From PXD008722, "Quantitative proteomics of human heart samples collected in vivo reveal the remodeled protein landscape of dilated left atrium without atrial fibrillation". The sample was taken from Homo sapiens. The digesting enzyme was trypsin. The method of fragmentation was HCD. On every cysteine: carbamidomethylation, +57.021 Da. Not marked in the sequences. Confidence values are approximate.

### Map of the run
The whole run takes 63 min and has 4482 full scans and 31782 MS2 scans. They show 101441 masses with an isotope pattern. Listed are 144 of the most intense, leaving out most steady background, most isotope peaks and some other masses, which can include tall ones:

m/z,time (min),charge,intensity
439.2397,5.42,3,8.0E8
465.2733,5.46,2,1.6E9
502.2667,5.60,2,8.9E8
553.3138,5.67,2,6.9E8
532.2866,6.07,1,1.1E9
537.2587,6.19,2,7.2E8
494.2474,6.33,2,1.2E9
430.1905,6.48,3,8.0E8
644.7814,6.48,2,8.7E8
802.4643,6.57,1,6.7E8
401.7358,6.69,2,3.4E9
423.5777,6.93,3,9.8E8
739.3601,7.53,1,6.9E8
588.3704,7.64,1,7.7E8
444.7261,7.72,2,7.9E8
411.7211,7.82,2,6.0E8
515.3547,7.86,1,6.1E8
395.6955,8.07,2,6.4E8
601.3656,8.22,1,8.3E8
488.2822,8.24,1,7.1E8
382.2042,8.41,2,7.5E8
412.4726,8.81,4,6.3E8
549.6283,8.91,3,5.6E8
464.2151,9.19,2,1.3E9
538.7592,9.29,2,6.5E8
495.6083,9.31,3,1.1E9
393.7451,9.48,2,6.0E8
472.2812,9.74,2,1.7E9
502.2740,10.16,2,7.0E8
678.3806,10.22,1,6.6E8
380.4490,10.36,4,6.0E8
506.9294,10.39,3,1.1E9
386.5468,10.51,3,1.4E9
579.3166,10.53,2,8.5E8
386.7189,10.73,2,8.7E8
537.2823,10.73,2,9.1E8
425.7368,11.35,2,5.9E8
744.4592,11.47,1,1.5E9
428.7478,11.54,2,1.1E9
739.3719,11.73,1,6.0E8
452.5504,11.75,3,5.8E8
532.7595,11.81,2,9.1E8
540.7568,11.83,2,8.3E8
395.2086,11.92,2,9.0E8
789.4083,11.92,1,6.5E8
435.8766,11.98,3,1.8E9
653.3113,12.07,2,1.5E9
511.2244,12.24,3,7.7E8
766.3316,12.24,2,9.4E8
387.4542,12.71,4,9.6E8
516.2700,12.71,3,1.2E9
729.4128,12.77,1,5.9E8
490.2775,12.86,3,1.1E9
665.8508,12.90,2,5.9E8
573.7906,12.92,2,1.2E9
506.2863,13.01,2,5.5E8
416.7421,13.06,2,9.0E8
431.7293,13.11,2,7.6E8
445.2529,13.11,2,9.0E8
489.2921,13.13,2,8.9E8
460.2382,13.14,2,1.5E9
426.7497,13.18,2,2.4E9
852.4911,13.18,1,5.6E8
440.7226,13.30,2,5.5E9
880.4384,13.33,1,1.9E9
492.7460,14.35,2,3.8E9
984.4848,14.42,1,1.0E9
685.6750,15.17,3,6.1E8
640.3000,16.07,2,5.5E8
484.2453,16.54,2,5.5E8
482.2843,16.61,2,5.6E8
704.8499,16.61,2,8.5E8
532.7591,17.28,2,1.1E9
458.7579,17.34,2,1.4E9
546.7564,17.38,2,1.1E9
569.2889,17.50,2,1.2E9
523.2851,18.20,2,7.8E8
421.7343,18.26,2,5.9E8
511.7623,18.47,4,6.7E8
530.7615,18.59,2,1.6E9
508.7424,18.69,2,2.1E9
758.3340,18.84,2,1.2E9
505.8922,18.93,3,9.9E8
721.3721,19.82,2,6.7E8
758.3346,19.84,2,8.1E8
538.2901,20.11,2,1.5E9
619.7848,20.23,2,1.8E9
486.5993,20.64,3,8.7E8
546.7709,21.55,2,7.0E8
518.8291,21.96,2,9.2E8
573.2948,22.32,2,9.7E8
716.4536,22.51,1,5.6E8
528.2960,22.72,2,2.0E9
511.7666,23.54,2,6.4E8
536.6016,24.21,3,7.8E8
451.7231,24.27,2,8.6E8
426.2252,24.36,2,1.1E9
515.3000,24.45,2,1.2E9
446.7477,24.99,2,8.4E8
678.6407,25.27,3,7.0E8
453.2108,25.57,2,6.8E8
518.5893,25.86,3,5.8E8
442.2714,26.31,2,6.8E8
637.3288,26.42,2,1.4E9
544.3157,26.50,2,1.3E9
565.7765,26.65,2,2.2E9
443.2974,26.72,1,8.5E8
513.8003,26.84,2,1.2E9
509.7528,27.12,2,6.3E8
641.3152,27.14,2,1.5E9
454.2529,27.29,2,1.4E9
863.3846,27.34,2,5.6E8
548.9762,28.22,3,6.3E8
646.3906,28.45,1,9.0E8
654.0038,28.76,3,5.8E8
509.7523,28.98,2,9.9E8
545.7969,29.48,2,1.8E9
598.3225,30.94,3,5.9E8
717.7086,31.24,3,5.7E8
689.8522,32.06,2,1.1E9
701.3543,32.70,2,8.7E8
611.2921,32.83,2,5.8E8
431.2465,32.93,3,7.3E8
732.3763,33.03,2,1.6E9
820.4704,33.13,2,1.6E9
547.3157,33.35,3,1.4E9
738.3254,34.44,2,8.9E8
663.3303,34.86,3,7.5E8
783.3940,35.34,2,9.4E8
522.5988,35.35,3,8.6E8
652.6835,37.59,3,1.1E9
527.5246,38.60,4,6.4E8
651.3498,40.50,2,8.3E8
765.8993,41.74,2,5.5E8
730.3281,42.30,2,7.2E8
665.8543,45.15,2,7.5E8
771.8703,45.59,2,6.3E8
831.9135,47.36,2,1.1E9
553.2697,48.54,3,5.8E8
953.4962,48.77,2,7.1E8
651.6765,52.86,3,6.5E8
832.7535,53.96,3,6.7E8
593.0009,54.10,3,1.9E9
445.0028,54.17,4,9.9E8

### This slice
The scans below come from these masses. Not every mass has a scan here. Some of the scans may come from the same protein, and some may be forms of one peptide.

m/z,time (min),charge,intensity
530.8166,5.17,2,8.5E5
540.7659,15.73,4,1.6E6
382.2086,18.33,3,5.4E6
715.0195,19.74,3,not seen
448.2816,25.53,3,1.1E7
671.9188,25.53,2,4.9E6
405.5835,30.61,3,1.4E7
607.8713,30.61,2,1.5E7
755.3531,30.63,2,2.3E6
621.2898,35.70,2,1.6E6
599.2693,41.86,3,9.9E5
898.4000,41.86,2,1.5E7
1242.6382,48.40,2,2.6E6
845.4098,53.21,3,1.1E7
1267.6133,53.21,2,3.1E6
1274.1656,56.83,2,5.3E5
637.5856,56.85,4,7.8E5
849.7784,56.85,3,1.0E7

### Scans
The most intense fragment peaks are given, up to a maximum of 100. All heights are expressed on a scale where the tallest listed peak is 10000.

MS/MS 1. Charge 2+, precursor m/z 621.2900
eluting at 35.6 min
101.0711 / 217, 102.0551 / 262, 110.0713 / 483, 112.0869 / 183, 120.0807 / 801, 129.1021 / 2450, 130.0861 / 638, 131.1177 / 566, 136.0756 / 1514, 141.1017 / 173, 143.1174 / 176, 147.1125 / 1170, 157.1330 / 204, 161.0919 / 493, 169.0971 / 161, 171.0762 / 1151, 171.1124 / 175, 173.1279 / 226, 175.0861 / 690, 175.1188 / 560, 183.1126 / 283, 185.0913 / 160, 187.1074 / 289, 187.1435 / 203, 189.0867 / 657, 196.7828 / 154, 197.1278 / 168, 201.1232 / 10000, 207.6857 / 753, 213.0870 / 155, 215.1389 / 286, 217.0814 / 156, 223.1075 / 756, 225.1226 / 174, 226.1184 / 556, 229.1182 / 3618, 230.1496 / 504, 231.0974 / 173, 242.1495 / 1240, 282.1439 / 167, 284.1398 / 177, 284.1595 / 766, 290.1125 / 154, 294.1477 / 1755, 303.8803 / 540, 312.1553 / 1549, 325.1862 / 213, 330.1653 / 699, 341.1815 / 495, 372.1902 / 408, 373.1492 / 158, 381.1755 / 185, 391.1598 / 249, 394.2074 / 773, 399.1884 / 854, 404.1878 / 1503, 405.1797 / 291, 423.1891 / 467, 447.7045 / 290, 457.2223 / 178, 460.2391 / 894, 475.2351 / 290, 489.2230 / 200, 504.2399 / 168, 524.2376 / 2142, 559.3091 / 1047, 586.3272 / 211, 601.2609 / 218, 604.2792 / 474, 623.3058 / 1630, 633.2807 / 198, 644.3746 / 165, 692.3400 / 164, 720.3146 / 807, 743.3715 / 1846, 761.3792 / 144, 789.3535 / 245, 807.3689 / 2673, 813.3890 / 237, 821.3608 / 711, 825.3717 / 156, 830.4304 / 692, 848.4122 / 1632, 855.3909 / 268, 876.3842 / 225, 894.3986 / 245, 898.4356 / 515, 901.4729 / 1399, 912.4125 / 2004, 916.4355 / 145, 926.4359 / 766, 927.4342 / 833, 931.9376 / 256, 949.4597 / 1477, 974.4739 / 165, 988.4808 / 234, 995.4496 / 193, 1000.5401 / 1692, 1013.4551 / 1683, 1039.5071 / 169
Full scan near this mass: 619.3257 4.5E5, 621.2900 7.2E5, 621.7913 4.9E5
Proposed sequence: DLTSW[+15.9949]VTEM[+15.9949]K
Match confidence: highly likely, 90%
From: Spectrin alpha chain, non-erythrocytic 1 (SPTAN1, Q13813)
Annotation: 201.1232 a2+, 229.1182 b2+, 807.3689 y6-H2O+, 129.1021 y1-H2O+, 524.2376 y4+, 912.4125 y7+, 294.1477 y2+, 1013.4551 y8+, 848.4122 y7-CH4SO+, 623.3058 y5+, 312.1553 y5++, 404.1878 y6-H2O++, 949.4597 y8-CH4SO+, 147.1125 y1+, 171.0762 internal TS-H2O, 559.3091 y5-CH4SO+, 460.2391 y4-CH4SO+, 399.1884 b4-H2O+, 330.1653 b3+, 189.0867 internal TS, 130.0861 y1-NH3+, 230.1496 y2-CH4SO+, 161.0919 internal TS-CO, 423.1891 y3+, 405.1797 y3-H2O+, 447.7045 y7-H2O++, 215.1389 internal LT, 102.0551 E immonium, 391.1598 internal TSW[+15.9949], 894.3986 y7-H2O+, 601.2609 b5-H2O+, 187.1435 internal LT-CO, 995.4496 y8-H2O+, 231.0974 internal TE, 197.1278 internal LT-H2O, 373.1492 internal TSW[+15.9949]-H2O, 825.3717 y6+, 213.0870 internal TE-H2O, 290.1125 internal SW[+15.9949], 761.3792 y6-CH4SO+

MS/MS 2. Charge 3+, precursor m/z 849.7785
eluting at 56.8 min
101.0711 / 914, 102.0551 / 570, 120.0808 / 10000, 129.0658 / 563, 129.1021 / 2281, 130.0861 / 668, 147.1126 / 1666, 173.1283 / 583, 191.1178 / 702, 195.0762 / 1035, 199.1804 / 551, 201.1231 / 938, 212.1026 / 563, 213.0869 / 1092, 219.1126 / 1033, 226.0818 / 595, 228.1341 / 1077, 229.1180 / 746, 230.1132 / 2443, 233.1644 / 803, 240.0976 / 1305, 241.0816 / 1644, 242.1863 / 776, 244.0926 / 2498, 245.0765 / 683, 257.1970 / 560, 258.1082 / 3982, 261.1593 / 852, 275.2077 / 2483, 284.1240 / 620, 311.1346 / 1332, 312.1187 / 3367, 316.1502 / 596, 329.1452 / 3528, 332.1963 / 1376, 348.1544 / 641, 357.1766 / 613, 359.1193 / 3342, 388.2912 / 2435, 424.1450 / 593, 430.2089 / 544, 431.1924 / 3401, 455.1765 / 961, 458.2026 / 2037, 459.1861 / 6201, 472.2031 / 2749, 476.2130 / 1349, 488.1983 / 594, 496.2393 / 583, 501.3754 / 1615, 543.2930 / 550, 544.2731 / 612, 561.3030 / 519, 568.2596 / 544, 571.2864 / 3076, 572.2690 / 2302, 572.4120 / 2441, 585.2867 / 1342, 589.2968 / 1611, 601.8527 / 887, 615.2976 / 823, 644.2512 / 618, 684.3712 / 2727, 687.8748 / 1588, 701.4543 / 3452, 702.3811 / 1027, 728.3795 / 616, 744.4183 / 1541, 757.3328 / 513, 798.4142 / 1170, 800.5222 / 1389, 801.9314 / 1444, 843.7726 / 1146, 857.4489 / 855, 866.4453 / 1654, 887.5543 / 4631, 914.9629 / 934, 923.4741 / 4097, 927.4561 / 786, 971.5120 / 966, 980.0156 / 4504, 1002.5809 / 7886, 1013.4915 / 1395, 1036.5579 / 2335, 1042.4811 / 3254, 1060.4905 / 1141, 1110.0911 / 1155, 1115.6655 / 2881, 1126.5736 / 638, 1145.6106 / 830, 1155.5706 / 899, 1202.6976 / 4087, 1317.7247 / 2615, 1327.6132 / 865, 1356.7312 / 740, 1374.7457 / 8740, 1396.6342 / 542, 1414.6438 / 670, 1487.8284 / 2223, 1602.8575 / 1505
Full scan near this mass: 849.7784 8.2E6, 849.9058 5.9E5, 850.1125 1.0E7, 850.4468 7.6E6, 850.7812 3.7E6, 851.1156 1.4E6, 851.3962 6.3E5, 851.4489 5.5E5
Proposed sequence: QEAFLLNEDLGDSLDSVEALLKK
Match confidence: almost certain, 99%
From: Spectrin alpha chain, non-erythrocytic 1 (SPTAN1, Q13813)
Annotation: 120.0808 F immonium, 1374.7457 y13+, 1002.5809 y9+, 459.1861 b4-NH3+, 887.5543 y8+, 980.0156 y18++, 923.4741 y17++, 1202.6976 y11+, 258.1082 b2+, 329.1452 b3+, 701.4543 y6+, 312.1187 b3-NH3+, 359.1193 internal NED, 1042.4811 b9-H2O+, 571.2864 b5-H2O+, 1115.6655 y10+, 472.2031 internal LNED, 684.3712 b6-H2O+, 1317.7247 y12+, 244.0926 internal NE, 275.2077 y2+, 230.1132 a2+, 572.4120 y5+, 388.2912 y3+, 1036.5579 y19++, 572.2690 b5-NH3+, 129.1021 y1-H2O+, 1487.8284 y14+, 458.2026 b4-H2O+, 147.1126 y1+, 866.4453 y16++, 241.0816 b2-NH3+, 501.3754 y4+, 589.2968 b5+, 687.8748 y13++, 744.4183 y14++, 1602.8575 y15+, 801.9314 y15++, 800.5222 y7+, 332.1963 internal AFL, 476.2130 b4+, 311.1346 b3-H2O+, 240.0976 b2-H2O+, 798.4142 b7-H2O+, 1110.0911 y20++, 843.7726 parent-H2O+++, 1060.4905 b9+, 228.1341 internal LN, 219.1126 internal AF, 702.3811 b6+, 201.1231 internal SL, 914.9629 y17-NH3++, 101.0711 a1+, 1155.5706 b10-H2O+, 601.8527 y11++, 1327.6132 b12-H2O+, 857.4489 y16-H2O++, 261.1593 internal FL, 1145.6106 y21++, 233.1644 internal FL-CO, 927.4561 b8-H2O+, 242.1863 internal LK, 229.1180 internal DL, 1356.7312 y13-H2O+, 191.1178 internal AF-CO, 245.0765 internal ED, 1414.6438 b13-H2O+, 130.0861 y1-NH3+, 348.1544 internal EAF, 357.1766 internal LNE, 316.1502 internal DSL, 226.0818 internal NE-H2O, 173.1283 internal SL-CO, 102.0551 E immonium, 257.1970 y2-H2O+, 561.3030 a5+

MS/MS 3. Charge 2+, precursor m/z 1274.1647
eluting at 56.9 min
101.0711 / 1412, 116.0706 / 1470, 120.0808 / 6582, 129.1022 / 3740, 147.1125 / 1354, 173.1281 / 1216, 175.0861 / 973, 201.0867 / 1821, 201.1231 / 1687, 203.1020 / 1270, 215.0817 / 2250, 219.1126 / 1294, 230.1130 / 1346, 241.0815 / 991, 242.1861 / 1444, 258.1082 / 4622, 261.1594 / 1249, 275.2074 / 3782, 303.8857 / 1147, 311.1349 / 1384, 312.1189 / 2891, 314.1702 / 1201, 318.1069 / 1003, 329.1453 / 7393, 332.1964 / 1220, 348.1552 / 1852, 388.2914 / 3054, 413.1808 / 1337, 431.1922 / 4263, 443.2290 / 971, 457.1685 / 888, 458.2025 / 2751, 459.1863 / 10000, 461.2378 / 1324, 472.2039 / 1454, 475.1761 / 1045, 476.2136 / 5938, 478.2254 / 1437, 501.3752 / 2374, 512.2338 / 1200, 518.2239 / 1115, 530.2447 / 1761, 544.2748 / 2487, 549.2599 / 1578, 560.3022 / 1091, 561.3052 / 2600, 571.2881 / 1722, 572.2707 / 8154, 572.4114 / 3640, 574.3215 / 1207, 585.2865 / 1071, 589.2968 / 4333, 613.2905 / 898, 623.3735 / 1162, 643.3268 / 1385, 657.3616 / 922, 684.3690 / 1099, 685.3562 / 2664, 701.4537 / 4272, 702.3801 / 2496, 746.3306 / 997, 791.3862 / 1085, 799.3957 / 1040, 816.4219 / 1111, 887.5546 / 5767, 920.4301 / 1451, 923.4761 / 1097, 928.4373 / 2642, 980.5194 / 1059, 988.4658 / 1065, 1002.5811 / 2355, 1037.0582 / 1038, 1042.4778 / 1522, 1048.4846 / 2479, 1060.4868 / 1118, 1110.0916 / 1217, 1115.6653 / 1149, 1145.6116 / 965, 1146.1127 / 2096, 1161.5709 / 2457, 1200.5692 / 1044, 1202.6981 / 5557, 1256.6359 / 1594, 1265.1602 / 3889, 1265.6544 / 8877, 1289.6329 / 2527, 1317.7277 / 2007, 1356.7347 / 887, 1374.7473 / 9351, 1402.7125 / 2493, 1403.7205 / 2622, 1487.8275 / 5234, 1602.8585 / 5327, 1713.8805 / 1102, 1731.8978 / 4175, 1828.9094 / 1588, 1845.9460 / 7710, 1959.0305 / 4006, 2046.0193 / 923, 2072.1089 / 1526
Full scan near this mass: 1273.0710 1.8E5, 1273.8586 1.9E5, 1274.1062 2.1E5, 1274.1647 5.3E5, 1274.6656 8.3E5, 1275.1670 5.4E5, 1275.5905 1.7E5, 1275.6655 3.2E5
Same neutral mass as scan 2, in a different charge state and at about the same time. Shared peaks include that scan's y11+, y12+, y13+, y14+, y15+, y17++, y20++ and y21++.
Proposed sequence: QEAFLLNEDLGDSLDSVEALLKK
Match confidence: almost certain, 99%
From: Spectrin alpha chain, non-erythrocytic 1 (SPTAN1, Q13813)
Annotation: 459.1863 b4-NH3+, 1374.7473 y13+, 1265.6544 parent-NH3++, 572.2707 b5-NH3+, 1845.9460 y17+, 329.1453 b3+, 120.0808 F immonium, 476.2136 b4+, 887.5546 y8+, 1202.6981 y11+, 1602.8585 y15+, 1487.8275 y14+, 258.1082 b2+, 589.2968 b5+, 701.4537 y6+, 1731.8978 y16+, 1959.0305 y18+, 1265.1602 parent-H2O++, 275.2074 y2+, 129.1022 y1-H2O+, 572.4114 y5+, 388.2914 y3+, 312.1189 b3-NH3+, 458.2025 b4-H2O+, 685.3562 b6-NH3+, 928.4373 b8-NH3+, 561.3052 a5+, 702.3801 b6+, 501.3752 y4+, 1002.5811 y9+, 1146.1127 y21++ M+1, 1317.7277 y12+, 348.1552 internal EAF, 201.0867 internal EA, 571.2881 b5-H2O+, 201.1231 internal SL, 1828.9094 y17-NH3+, 2072.1089 y19+, 1042.4778 b9-H2O+, 472.2039 internal LNED, 242.1861 internal LK, 101.0711 a1+, 311.1349 b3-H2O+, 147.1125 y1+, 230.1130 a2+, 461.2378 internal EAFL, 219.1126 internal AF, 261.1594 internal FL, 332.1964 internal AFL, 1110.0916 y20++, 173.1281 internal SL-CO, 314.1702 internal EAL, 1115.6653 y10+, 1060.4868 b9+, 816.4219 b7+, 1713.8805 y16-H2O+, 684.3690 b6-H2O+, 923.4761 y17++, 799.3957 b7-NH3+, 241.0815 b2-NH3+, 1145.6116 y21++, 1356.7347 y13-H2O+

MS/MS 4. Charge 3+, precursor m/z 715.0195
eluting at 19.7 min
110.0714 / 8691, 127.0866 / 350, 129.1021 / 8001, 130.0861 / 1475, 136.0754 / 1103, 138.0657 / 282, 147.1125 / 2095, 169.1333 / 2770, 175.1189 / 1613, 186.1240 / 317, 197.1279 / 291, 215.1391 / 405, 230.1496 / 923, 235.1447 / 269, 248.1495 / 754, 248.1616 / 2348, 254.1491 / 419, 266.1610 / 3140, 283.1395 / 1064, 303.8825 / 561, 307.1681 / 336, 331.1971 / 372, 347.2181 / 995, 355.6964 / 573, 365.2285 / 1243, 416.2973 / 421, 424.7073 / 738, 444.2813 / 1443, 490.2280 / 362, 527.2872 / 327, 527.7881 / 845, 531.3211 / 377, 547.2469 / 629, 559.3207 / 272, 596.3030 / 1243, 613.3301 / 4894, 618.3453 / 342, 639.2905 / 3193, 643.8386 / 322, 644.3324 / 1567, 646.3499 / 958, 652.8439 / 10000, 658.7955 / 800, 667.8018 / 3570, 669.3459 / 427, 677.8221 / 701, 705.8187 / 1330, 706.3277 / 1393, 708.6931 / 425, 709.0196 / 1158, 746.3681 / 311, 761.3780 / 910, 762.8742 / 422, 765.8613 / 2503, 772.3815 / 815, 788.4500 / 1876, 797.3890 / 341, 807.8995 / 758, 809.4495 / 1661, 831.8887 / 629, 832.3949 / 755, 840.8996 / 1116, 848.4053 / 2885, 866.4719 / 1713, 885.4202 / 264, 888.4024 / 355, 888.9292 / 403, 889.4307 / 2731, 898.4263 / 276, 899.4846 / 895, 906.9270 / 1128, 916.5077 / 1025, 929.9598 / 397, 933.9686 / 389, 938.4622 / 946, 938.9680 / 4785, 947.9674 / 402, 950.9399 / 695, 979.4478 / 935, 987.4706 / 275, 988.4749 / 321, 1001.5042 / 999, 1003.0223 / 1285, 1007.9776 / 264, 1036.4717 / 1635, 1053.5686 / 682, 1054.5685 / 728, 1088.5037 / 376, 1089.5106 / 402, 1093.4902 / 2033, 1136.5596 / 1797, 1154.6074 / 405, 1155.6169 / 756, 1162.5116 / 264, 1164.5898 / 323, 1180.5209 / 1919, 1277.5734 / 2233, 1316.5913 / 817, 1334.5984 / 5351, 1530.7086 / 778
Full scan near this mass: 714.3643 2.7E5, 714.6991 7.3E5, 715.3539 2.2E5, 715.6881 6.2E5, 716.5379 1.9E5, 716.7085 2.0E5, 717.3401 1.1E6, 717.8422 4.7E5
Proposed sequence: KTTPANPVGPSGGMSDDDKIR
Match confidence: almost certain, 99%
From: Conserved oligomeric Golgi complex subunit 2 (COG2, Q14746)
Annotation: 1334.5984 y13+, 613.3301 b6+, 667.8018 y13++, 639.2905 y12++, 848.4053 y7+, 765.8613 y15++, 1277.5734 y12+, 1093.4902 y10+, 1180.5209 y11+, 866.4719 b9+, 809.4495 b8+, 1036.4717 y9+, 175.1189 y1+, 596.3030 b6-NH3+, 709.0196 parent-H2O+++, 906.9270 y18++, 283.1395 internal PAN, 646.3499 y5+, 979.4478 y8+, 230.1496 b2+, 761.3780 y6+, 1316.5913 y13-H2O+, 658.7955 y13-H2O++, 1530.7086 y15+, 424.7073 y7++, 547.2469 y10++, 355.6964 b7++, 416.2973 y3+, 254.1491 internal PVG, 531.3211 y4+, 331.1971 b3+, 490.2280 y8++, 307.1681 b6++, 1164.5898 b13+, 1007.9776 y20++, 1162.5116 y11-H2O+
Probable co-eluting peptide: HKVYACEVTHQGLSSPVTK, 3+, precursor 714.37. Ions: 147.1125 y1+, 248.1616 y2+, 266.1610 b2+, 365.2285 b3+, 444.2813 y4+, 618.3453 y6+, 788.4500 y8+, 888.4024 b7+, 916.5077 y9+, 987.4706 b8+, 1053.5686 y10+, 1154.6074 y11+

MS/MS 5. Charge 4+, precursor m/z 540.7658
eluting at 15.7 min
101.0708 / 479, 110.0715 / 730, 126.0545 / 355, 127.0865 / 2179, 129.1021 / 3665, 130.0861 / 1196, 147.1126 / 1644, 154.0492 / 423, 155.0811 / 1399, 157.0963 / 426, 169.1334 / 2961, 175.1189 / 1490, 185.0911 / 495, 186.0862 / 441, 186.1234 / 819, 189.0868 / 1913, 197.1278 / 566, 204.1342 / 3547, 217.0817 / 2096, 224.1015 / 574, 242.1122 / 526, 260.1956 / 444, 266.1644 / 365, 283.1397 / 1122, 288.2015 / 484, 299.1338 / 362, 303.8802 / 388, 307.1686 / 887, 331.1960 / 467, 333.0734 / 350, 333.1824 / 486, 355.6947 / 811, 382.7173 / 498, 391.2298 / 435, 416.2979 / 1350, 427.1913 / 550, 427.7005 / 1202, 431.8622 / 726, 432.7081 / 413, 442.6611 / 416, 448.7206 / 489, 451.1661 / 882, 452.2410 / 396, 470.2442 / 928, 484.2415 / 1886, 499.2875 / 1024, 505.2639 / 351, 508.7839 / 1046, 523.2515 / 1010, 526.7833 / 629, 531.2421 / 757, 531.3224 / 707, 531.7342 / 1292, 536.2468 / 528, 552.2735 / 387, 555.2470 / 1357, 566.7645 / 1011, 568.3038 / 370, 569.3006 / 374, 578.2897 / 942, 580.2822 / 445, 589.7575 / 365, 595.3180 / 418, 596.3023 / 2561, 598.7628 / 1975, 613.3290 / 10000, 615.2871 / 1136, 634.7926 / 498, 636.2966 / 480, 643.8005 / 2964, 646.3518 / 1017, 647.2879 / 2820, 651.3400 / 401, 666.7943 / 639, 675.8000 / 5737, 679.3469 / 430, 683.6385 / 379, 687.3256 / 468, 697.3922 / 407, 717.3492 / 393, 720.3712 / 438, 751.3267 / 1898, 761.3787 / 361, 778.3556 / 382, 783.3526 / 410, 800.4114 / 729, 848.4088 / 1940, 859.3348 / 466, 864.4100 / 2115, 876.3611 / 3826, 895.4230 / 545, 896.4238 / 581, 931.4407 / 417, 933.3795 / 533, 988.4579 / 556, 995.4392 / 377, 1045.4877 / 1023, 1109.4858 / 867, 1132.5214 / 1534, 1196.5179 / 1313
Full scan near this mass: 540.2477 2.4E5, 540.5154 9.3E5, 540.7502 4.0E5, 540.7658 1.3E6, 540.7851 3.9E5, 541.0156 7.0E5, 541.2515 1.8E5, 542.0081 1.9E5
Proposed sequence: KTTPANPVGPSGGM[+15.9949]SDDDKIR picked at isotope +1
Match confidence: almost certain, 99%
From: Conserved oligomeric Golgi complex subunit 2 (COG2, Q14746)
Annotation: 613.3290 b6+, 675.8000 y13++, 643.8005 y13-CH4SO++, 647.2879 y12++, 596.3023 b6-NH3+, 598.7628 y11++, 848.4088 y7+, 1132.5214 y11-CH4SO+, 175.1189 y1+, 555.2470 y10++, 416.2979 y3+, 1196.5179 y11+, 615.2871 y12-CH4SO++, 283.1397 internal PAN, 499.2875 b5+, 1045.4877 y10-CH4SO+, 646.3518 y5+, 566.7645 y11-CH4SO++, 523.2515 y10-CH4SO++, 307.1686 b6++, 1109.4858 y10+, 355.6947 b7++, 431.8622 y12+++, 531.3224 y4+, 666.7943 y13-H2O++, 224.1015 internal GPS-H2O, 242.1122 internal GPS, 288.2015 y2+, 331.1960 b3+, 157.0963 b3-H2O++, 595.3180 b6-H2O+, 931.4407 y8-CH4SO+, 995.4392 y8+, 266.1644 y4++, 589.7575 y11-H2O++, 299.1338 internal GPSG, 761.3787 y6+

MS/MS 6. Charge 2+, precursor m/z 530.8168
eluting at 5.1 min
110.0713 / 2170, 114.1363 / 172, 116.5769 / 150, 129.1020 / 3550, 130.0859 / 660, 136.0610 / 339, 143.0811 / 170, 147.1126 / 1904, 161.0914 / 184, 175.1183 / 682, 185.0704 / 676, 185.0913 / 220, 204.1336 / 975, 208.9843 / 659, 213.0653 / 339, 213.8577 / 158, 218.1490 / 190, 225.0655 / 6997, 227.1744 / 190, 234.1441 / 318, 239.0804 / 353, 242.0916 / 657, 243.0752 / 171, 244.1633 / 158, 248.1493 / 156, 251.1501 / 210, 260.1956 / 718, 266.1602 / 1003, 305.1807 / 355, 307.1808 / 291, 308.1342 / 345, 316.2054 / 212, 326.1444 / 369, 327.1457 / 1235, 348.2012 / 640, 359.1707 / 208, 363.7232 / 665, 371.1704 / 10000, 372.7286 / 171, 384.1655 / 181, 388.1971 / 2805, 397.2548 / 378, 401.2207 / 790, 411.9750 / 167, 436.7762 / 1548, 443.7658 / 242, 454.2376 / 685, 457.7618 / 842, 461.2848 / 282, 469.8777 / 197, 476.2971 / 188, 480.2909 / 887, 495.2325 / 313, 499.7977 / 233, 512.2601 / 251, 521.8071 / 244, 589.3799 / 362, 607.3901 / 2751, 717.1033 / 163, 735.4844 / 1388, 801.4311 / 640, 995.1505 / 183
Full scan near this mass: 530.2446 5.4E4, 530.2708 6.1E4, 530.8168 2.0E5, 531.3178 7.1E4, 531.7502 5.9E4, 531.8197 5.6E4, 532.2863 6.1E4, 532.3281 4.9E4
Proposed sequence: TSHKPLHLK
Match confidence: almost certain, 99%
From: Zinc finger MIZ domain-containing protein 1 (ZMIZ1, Q9ULJ6)
Annotation: 129.1020 y1-H2O+, 607.3901 y5+, 110.0713 H immonium, 147.1126 y1+, 436.7762 y7++, 735.4844 y6+, 480.2909 y8++, 457.7618 b8++, 401.2207 b7++, 260.1956 y2+, 454.2376 b4+, 130.0859 y1-NH3+, 801.4311 b7+, 348.2012 internal PLH, 397.2548 y3+, 326.1444 b3+, 308.1342 b3-H2O+, 461.2848 internal PLHL, 521.8071 parent-H2O++, 476.2971 internal HKPL, 161.0914 a2+

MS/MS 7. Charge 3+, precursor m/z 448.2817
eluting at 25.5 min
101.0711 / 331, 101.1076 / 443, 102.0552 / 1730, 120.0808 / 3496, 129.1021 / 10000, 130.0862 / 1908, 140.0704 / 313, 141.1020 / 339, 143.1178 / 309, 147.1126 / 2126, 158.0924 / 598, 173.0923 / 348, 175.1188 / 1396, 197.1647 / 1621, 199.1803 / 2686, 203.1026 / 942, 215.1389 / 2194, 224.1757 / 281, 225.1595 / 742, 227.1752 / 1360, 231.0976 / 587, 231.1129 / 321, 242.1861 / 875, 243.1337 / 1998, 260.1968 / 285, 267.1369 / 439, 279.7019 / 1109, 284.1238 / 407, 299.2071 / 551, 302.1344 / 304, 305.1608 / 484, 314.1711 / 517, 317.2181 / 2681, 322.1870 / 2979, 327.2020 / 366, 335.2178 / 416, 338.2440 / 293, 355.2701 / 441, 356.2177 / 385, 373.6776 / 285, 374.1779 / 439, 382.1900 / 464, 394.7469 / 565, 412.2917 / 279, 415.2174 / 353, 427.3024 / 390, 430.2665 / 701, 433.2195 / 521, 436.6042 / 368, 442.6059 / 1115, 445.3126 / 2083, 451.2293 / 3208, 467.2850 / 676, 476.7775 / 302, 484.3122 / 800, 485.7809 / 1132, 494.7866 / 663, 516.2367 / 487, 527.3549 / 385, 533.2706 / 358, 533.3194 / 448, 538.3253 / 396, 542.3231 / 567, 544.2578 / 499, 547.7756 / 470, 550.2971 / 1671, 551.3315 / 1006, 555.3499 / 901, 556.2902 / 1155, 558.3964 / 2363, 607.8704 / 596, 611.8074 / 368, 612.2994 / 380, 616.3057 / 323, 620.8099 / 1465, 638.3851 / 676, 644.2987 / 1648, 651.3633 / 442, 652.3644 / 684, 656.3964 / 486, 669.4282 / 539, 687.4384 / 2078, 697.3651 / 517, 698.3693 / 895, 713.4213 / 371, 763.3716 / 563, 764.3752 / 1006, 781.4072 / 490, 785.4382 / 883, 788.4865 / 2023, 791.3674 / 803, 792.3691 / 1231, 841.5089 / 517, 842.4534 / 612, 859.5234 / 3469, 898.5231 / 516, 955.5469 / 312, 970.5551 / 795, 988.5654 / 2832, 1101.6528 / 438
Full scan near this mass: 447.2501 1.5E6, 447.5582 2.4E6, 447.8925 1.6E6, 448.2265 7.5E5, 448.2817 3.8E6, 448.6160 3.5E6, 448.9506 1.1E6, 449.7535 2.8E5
Proposed sequence: KLLEATELKGIK
Match confidence: almost certain, 99%
From: Spectrin alpha chain, non-erythrocytic 1 (SPTAN1, Q13813)
Annotation: 129.1021 y1-H2O+, 859.5234 y8+, 988.5654 y9+, 199.1803 internal LL-CO, 317.2181 y3+, 558.3964 y5+, 215.1389 internal LE-CO, 147.1126 y1+, 445.3126 y4+, 687.4384 y6+, 788.4865 y7+, 243.1337 internal LE, 130.0862 y1-NH3+, 102.0552 E immonium, 227.1752 internal LL, 485.7809 y9-H2O++, 442.6059 parent-NH3+++, 279.7019 y5++, 551.3315 y10++, 555.3499 b5+, 785.4382 b7+, 242.1861 b2+, 484.3122 b4+, 970.5551 y9-H2O+, 225.1595 b2-NH3+, 430.2665 y8++, 467.2850 b4-NH3+, 638.3851 b6-H2O+, 494.7866 y9++, 607.8704 y11++, 542.3231 b10++, 394.7469 y7++, 299.2071 y3-H2O+, 669.4282 y6-H2O+, 314.1711 internal LEA, 841.5089 y8-H2O+, 898.5231 b8+, 656.3964 b6+, 533.3194 b10-H2O++, 101.1076 a1+, 355.2701 b3+, 1101.6528 y10+, 335.2178 y6-H2O++, 284.1238 internal EAT-H2O, 538.3253 b5-NH3+, 427.3024 y4-H2O+, 527.3549 a5+, 356.2177 internal LLE, 415.2174 internal LEAT, 173.0923 internal AT, 302.1344 internal EAT, 338.2440 b3-NH3+, 260.1968 y2+, 224.1757 b2-H2O+, 412.2917 internal LKGI
Probable co-eluting peptide: TEREQFVEFR, 3+, precursor 447.56. Ions: 175.1188 y1+, 231.0976 b2+, 322.1870 y2+, 451.2293 y3+, 516.2367 b4+, 550.2971 y4+, 644.2987 b5+, 697.3651 y5+, 791.3674 b6+

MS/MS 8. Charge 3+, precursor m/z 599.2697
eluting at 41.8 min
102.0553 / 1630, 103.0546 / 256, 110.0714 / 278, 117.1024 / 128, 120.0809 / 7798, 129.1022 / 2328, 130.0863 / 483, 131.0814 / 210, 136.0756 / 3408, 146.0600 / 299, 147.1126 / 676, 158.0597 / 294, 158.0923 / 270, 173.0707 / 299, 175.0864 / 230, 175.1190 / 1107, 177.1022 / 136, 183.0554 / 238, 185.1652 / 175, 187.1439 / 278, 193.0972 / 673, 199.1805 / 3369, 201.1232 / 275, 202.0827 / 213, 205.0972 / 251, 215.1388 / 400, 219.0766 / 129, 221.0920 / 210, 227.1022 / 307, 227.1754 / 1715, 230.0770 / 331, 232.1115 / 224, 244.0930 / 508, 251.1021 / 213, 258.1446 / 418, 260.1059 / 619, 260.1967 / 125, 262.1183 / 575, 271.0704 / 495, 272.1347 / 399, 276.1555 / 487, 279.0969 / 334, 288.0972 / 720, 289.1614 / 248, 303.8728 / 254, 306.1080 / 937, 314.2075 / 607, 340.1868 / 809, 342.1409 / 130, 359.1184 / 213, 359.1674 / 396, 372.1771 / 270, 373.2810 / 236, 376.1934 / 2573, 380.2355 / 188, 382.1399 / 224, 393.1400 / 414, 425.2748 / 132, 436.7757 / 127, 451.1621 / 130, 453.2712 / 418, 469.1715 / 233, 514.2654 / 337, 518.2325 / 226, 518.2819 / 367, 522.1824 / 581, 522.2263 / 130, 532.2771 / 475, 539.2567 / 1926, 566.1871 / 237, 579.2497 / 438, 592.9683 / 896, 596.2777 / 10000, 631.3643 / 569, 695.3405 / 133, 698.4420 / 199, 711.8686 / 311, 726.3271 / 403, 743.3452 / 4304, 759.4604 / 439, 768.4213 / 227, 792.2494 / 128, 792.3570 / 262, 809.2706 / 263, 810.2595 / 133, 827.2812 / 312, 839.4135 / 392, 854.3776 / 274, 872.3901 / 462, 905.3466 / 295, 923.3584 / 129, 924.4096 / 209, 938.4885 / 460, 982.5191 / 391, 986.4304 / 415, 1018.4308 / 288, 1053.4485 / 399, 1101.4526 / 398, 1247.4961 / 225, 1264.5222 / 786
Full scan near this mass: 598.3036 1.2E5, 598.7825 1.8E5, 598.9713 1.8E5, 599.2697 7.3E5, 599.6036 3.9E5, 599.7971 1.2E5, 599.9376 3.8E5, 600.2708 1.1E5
Proposed sequence: LISW[+31.9898]YDNEFGYSNR
Match confidence: highly likely, 90%
From: Glyceraldehyde-3-phosphate dehydrogenase (GAPDH, P04406)
Annotation: 596.2777 y5+, 120.0809 F immonium, 743.3452 y6+, 136.0756 Y immonium, 199.1805 a2+, 376.1934 y3+, 539.2567 y4+, 227.1754 b2+, 102.0553 E immonium, 175.1190 y1+, 306.1080 internal SW[+31.9898], 1264.5222 y10+, 288.0972 internal SW[+31.9898]-H2O, 193.0972 internal GY-CO, 314.2075 b3+, 522.1824 internal YDNE, 244.0930 internal NE, 532.2771 b4+, 872.3901 y7+, 579.2497 y5-NH3+, 986.4304 y8+, 393.1400 internal YDN, 726.3271 y6-NH3+, 1053.4485 b8+, 272.1347 y2-NH3+, 1101.4526 y9+, 359.1674 y3-NH3+, 514.2654 b4-H2O+, 279.0969 internal YD, 230.0770 internal DN, 201.1232 internal IS, 854.3776 y7-H2O+, 158.0923 y1-NH3+, 372.1771 y6++, 792.3570 b6-H2O+, 205.0972 internal FG, 289.1614 y2+, 469.1715 internal SW[+31.9898]Y, 1247.4961 y10-NH3+, 382.1399 internal W[+31.9898]Y, 359.1184 internal DNE, 202.0827 internal SN, 251.1021 internal YS, 221.0920 internal GY, 924.4096 b7+, 177.1022 internal FG-CO, 695.3405 b5+, 522.2263 y4-NH3+, 451.1621 internal SW[+31.9898]Y-H2O

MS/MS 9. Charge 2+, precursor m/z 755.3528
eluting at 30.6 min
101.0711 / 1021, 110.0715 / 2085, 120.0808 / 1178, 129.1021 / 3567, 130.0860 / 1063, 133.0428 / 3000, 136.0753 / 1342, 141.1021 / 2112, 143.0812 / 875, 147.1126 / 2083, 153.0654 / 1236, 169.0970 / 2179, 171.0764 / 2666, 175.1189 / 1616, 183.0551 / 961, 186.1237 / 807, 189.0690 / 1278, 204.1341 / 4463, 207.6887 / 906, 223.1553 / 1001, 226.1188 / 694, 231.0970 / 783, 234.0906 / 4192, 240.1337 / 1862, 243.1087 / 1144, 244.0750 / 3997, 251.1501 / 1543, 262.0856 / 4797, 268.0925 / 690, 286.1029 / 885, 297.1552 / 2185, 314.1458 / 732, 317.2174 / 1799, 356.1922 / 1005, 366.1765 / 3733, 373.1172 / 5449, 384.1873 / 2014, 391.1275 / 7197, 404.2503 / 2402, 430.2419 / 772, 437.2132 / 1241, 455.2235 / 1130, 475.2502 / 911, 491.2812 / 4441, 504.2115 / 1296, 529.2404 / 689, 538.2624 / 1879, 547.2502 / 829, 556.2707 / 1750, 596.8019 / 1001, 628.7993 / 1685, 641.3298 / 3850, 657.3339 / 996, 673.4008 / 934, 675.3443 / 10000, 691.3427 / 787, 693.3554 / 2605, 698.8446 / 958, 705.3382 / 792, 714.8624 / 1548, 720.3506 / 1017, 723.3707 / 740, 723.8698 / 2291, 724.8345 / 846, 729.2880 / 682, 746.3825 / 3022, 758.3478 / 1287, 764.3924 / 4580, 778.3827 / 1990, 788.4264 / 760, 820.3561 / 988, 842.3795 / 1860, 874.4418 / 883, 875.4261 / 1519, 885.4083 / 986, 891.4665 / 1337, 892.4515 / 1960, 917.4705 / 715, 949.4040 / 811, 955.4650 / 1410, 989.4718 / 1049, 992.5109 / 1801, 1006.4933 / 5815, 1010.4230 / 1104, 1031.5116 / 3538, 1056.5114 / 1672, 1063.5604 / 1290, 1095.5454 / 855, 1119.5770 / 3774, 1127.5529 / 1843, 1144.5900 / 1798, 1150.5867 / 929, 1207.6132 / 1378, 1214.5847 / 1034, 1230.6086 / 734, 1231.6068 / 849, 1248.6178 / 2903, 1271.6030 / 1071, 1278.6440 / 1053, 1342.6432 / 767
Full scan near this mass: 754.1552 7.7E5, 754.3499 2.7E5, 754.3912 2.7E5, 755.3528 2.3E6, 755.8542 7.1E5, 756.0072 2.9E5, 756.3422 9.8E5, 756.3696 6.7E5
Proposed sequence: CTELNQAW[+15.9949]SSLGK
Match confidence: highly likely, 90%
From: Spectrin alpha chain, non-erythrocytic 1 (SPTAN1, Q13813)
Annotation: 391.1275 b3+, 1006.4933 y9+, 373.1172 b3-H2O+, 262.0856 b2+, 764.3924 y7+, 204.1341 y2+, 491.2812 y5+, 234.0906 a2+, 244.0750 b2-H2O+, 1119.5770 y10+, 129.1021 y1-H2O+, 746.3825 y7-H2O+, 133.0428 a1+, 1248.6178 y11+, 693.3554 y6+, 404.2503 y4+, 147.1126 y1+, 892.4515 y8+, 317.2174 y3+, 875.4261 y8-NH3+, 504.2115 b4+, 243.1087 internal NQ, 130.0860 y1-NH3+, 989.4718 y9-NH3+, 101.0711 Q immonium, 356.1922 internal LNQ, 874.4418 y8-H2O+, 1231.6068 y11-H2O+ M+1, 186.1237 y2-H2O+, 231.0970 internal TE, 1230.6086 y11-H2O+, 314.1458 internal NQA, 729.2880 b6-NH3+

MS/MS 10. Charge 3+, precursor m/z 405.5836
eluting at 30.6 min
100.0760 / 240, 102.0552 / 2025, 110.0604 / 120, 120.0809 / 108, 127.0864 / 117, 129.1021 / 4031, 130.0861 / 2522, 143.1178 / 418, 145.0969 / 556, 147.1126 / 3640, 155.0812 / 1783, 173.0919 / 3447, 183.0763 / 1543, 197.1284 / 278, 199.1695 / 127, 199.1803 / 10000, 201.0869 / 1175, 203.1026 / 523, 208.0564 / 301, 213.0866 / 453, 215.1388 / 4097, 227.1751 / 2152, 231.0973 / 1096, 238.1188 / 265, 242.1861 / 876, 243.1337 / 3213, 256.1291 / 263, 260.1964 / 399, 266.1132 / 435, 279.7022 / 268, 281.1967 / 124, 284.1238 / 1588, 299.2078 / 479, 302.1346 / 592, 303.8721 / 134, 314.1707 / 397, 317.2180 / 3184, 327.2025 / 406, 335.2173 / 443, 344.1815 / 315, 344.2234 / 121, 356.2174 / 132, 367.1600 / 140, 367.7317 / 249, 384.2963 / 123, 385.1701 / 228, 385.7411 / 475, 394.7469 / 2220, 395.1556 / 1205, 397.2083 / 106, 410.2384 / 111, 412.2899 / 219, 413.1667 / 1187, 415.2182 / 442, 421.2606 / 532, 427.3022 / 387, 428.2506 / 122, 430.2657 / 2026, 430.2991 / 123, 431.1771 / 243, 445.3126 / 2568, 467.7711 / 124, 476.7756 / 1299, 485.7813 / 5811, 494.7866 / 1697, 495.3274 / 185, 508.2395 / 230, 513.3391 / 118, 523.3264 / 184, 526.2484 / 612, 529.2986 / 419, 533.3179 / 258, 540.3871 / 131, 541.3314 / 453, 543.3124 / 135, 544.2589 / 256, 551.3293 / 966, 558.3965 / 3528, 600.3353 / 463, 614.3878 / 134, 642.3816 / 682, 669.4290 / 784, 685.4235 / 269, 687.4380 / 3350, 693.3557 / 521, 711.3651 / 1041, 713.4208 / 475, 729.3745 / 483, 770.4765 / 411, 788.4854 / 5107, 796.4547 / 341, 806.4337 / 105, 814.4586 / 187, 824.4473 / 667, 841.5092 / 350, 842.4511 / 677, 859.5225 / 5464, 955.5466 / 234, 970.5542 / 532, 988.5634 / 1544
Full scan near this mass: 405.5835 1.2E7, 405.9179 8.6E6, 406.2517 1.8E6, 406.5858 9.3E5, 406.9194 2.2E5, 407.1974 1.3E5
Compared with scan 7, the neutral mass is about 128.09 Da lighter. The peaks in common include scan 7's y6+, y7+, y7++, y8+, y8++, y9+, y9++ and y10++. Shifted by that mass: that scan's b3+ to 227.1751 (b2+ here), b4+ to 356.2174 (b3+ here).
Proposed sequence: LLEATELKGIK
Match confidence: almost certain, 99%
From: Spectrin alpha chain, non-erythrocytic 1 (SPTAN1, Q13813)
Annotation: 199.1803 a2+, 485.7813 y9-H2O++, 859.5225 y8+, 788.4854 y7+, 215.1388 internal LE-CO, 129.1021 y1-H2O+, 147.1126 y1+, 558.3965 y5+, 173.0919 internal AT, 687.4380 y6+, 243.1337 internal LE, 317.2180 y3+, 445.3126 y4+, 130.0861 y1-NH3+, 394.7469 y7++, 227.1751 b2+, 430.2657 y8++, 102.0552 E immonium, 155.0812 internal AT-H2O, 494.7866 y9++, 284.1238 internal EAT-H2O, 988.5634 y9+, 183.0763 internal EA-H2O, 201.0869 internal EA, 231.0973 internal TE, 551.3293 y10++, 242.1861 y2-H2O+, 669.4290 y6-H2O+, 302.1346 internal EAT, 145.0969 internal AT-CO, 421.2606 y8-H2O++, 970.5542 y9-H2O+, 203.1026 internal TE-CO, 299.2078 y3-H2O+, 385.7411 y7-H2O++, 213.0866 internal TE-H2O, 335.2173 y6-H2O++, 415.2182 internal LEAT, 770.4765 y7-H2O+, 260.1964 y2+, 314.1707 internal LEA, 427.3022 y4-H2O+, 841.5092 y8-H2O+, 344.1815 internal TEL, 279.7022 y5++, 431.1771 internal EATE, 955.5466 b9+, 412.2899 internal LKGI, 356.2174 b3+, 428.2506 internal ELKG, 344.2234 y6++

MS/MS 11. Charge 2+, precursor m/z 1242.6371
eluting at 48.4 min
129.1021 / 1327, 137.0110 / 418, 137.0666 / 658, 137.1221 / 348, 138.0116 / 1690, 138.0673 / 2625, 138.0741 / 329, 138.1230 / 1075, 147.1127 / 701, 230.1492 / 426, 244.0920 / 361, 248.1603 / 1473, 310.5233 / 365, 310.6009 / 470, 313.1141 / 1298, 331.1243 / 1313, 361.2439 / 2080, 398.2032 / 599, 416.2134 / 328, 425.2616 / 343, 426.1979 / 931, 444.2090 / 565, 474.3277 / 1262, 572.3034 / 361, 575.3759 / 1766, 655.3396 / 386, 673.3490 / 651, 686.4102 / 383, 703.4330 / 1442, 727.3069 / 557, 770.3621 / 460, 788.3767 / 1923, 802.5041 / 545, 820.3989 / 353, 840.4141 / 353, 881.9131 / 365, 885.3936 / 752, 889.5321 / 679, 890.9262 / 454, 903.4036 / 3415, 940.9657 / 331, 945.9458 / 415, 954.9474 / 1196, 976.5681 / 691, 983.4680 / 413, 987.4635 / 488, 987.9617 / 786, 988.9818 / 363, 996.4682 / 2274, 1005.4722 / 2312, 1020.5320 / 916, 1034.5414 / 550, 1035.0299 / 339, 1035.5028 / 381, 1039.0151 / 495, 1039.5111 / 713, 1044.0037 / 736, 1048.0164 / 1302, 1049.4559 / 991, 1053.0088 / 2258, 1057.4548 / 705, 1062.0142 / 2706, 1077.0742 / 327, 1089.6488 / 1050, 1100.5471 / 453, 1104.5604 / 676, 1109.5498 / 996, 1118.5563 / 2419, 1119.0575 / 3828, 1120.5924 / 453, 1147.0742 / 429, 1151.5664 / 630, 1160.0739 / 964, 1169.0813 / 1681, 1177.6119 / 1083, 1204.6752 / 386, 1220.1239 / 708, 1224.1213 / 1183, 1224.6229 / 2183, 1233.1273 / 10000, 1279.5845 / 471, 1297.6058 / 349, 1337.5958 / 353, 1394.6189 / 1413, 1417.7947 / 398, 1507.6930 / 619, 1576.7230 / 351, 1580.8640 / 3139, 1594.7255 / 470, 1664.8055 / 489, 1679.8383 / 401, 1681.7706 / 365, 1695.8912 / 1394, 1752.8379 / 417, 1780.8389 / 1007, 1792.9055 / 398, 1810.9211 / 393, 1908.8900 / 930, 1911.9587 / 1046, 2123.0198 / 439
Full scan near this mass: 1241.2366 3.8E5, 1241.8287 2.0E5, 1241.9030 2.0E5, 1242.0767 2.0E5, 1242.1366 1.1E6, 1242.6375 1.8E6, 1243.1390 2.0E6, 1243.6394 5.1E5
Proposed sequence: ENSLKTDDYGRDLSSVQTLLTK picked at isotope +1
Match confidence: almost certain, 99%
From: Spectrin alpha chain, non-erythrocytic 1 (SPTAN1, Q13813)
Annotation: 1233.1273 parent-H2O++, 1119.0575 b20++ M+1, 903.4036 b8+, 1580.8640 y14+, 1062.0142 b19++, 1118.5563 b20++, 1005.4722 b18++, 996.4682 b18-H2O++, 1053.0088 b19-H2O++, 361.2439 y3+, 788.3767 b7+, 575.3759 y5+, 1169.0813 b21++, 248.1603 y2+, 703.4330 y6+, 1394.6189 b12+, 1695.8912 y15+, 129.1021 y1-H2O+, 331.1243 b3+, 313.1141 b3-H2O+, 474.3277 y4+, 954.9474 b17++, 1177.6119 y21++, 1089.6488 y10+, 1911.9587 y17+, 1780.8389 b16+, 1109.5498 b20-H2O++, 1160.0739 b21-H2O++, 426.1979 b4-H2O+, 1908.8900 b17+, 1020.5320 y18++, 885.3936 b8-H2O+, 147.1127 y1+, 976.5681 y9+, 889.5321 y8+, 673.3490 b6+, 1507.6930 b13+, 444.2090 b4+, 802.5041 y7+, 1279.5845 b11+, 1594.7255 b14+, 770.3621 b7-H2O+, 890.9262 b16++, 1120.5924 y20++, 2123.0198 b19+, 230.1492 y2-H2O+, 1752.8379 a16+, 945.9458 b17-H2O++, 1417.7947 y13+, 1792.9055 y16-H2O+, 1810.9211 y16+, 655.3396 b6-H2O+, 1204.6752 y11+, 686.4102 y6-NH3+, 1681.7706 b15+, 881.9131 b16-H2O++, 572.3034 b5+, 244.0920 b2+, 1576.7230 b14-H2O+, 416.2134 a4+, 1077.0742 y19++

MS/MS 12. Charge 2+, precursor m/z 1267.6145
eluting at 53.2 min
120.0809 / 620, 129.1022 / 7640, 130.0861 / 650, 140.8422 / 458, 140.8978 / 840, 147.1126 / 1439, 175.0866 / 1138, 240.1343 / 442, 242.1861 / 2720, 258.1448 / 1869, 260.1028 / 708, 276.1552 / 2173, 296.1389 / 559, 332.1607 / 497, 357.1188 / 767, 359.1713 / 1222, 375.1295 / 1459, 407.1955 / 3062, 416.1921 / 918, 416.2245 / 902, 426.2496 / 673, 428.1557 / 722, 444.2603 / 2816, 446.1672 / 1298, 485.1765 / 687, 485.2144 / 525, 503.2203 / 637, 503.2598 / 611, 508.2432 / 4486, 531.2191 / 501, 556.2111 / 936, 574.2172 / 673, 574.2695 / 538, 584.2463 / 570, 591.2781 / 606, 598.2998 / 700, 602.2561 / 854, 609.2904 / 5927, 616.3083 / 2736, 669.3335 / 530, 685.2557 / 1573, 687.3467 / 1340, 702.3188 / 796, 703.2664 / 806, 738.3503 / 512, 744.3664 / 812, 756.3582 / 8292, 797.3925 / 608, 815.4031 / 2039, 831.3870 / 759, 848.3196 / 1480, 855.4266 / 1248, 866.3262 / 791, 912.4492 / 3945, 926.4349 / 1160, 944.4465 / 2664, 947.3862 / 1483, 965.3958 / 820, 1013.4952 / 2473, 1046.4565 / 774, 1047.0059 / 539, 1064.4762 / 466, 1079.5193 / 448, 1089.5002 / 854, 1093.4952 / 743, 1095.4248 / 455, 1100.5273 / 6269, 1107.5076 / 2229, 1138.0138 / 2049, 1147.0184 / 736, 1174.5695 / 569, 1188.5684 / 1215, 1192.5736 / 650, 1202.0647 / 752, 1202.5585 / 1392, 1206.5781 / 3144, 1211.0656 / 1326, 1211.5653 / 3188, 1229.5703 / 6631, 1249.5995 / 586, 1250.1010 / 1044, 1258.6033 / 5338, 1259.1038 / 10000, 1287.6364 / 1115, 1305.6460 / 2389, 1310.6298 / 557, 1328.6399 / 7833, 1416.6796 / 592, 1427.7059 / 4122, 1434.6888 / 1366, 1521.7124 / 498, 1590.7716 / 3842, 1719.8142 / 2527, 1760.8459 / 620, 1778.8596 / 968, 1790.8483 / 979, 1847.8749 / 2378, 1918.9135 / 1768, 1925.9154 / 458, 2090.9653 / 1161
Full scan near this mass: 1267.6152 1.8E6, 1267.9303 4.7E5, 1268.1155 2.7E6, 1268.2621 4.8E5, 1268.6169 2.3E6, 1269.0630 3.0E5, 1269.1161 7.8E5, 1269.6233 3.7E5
Proposed sequence: IKW[+15.9949]GDAGAEYVVESTGVFTTMEK
Match confidence: highly likely, 90%
From: Glyceraldehyde-3-phosphate dehydrogenase (GAPDH, P04406)
Annotation: 1259.1038 parent-NH3++, 756.3582 y6+, 1328.6399 y12+, 129.1022 y1-H2O+, 1229.5703 y11+, 1100.5273 y10+, 609.2904 y5+, 1258.6033 parent-H2O++, 508.2432 y4+, 1427.7059 y13+, 912.4492 y8+, 1590.7716 y14+, 1211.5653 y11-H2O+, 1206.5781 b11+, 407.1955 y3+, 444.2603 b3+, 616.3083 b5+, 242.1861 b2+, 944.4465 b9+, 1719.8142 y15+, 1013.4952 y9+, 1305.6460 b12+, 1847.8749 y17+, 1107.5076 b10+, 276.1552 y2+, 1138.0138 y21-H2O++, 815.4031 b8+, 258.1448 y2-H2O+, 1918.9135 y18+, 375.1295 internal W[+15.9949]GD, 147.1126 y1+, 1202.5585 y22-NH3++, 1434.6888 b13+, 687.3467 b6+, 1211.0656 y22++, 446.1672 internal W[+15.9949]GDA, 855.4266 y7+, 1188.5684 b11-H2O+, 2090.9653 y20+, 926.4349 b9-H2O+, 1287.6364 b12-H2O+, 1790.8483 y16+, 1778.8596 b17+, 1089.5002 b10-H2O+, 744.3664 b7+, 831.3870 b16-H2O++, 1202.0647 y22-H2O++, 1147.0184 y21++, 260.1028 internal W[+15.9949]G, 598.2998 b5-H2O+, 426.2496 b3-H2O+, 130.0861 y1-NH3+, 120.0809 F immonium, 1760.8459 b17-H2O+, 797.3925 b8-H2O+, 591.2781 y5-H2O+, 1416.6796 b13-H2O+, 1310.6298 y12-H2O+, 669.3335 b6-H2O+, 738.3503 y6-H2O+, 1521.7124 b14+, 1925.9154 b18+, 1079.5193 a10+

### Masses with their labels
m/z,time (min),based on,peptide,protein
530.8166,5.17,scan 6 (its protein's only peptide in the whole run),TSHKPLHLK,ZMIZ1 (rests on one peptide)
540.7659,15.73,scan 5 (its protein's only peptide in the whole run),KTTPANPVGPSGGM[+15.9949]SDDDKIR picked at isotope +1,COG2 (rests on one peptide)
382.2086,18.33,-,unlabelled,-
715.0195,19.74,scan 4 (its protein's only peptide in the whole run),KTTPANPVGPSGGMSDDDKIR,COG2 (rests on one peptide)
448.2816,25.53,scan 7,KLLEATELKGIK,SPTAN1
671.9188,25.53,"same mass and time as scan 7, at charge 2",KLLEATELKGIK,SPTAN1
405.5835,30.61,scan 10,LLEATELKGIK,SPTAN1
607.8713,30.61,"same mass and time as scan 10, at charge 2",LLEATELKGIK,SPTAN1
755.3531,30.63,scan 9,CTELNQAW[+15.9949]SSLGK,SPTAN1
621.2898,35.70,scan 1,DLTSW[+15.9949]VTEM[+15.9949]K,SPTAN1
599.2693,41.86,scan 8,LISW[+31.9898]YDNEFGYSNR,GAPDH
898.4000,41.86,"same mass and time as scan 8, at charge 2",LISW[+31.9898]YDNEFGYSNR,GAPDH
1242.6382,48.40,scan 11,ENSLKTDDYGRDLSSVQTLLTK picked at isotope +1,SPTAN1
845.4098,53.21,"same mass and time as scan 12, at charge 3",IKW[+15.9949]GDAGAEYVVESTGVFTTMEK,GAPDH
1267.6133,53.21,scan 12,IKW[+15.9949]GDAGAEYVVESTGVFTTMEK,GAPDH
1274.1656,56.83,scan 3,QEAFLLNEDLGDSLDSVEALLKK,SPTAN1
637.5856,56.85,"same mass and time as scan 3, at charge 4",QEAFLLNEDLGDSLDSVEALLKK,SPTAN1
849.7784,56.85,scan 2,QEAFLLNEDLGDSLDSVEALLKK,SPTAN1

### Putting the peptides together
- Scans 1, 2, 3, 7, 9, 10 and 11: 6 peptides of Spectrin alpha chain, non-erythrocytic 1 (SPTAN1, Q13813). These scans cover residues 372-381, 486-508, 662-673, 1314-1326 and 1996-2017 of its 2472 residues.
- Scans 8 and 12: 2 peptides of Glyceraldehyde-3-phosphate dehydrogenase (GAPDH, P04406). These scans cover residues 85-107 and 310-323 of its 335 residues.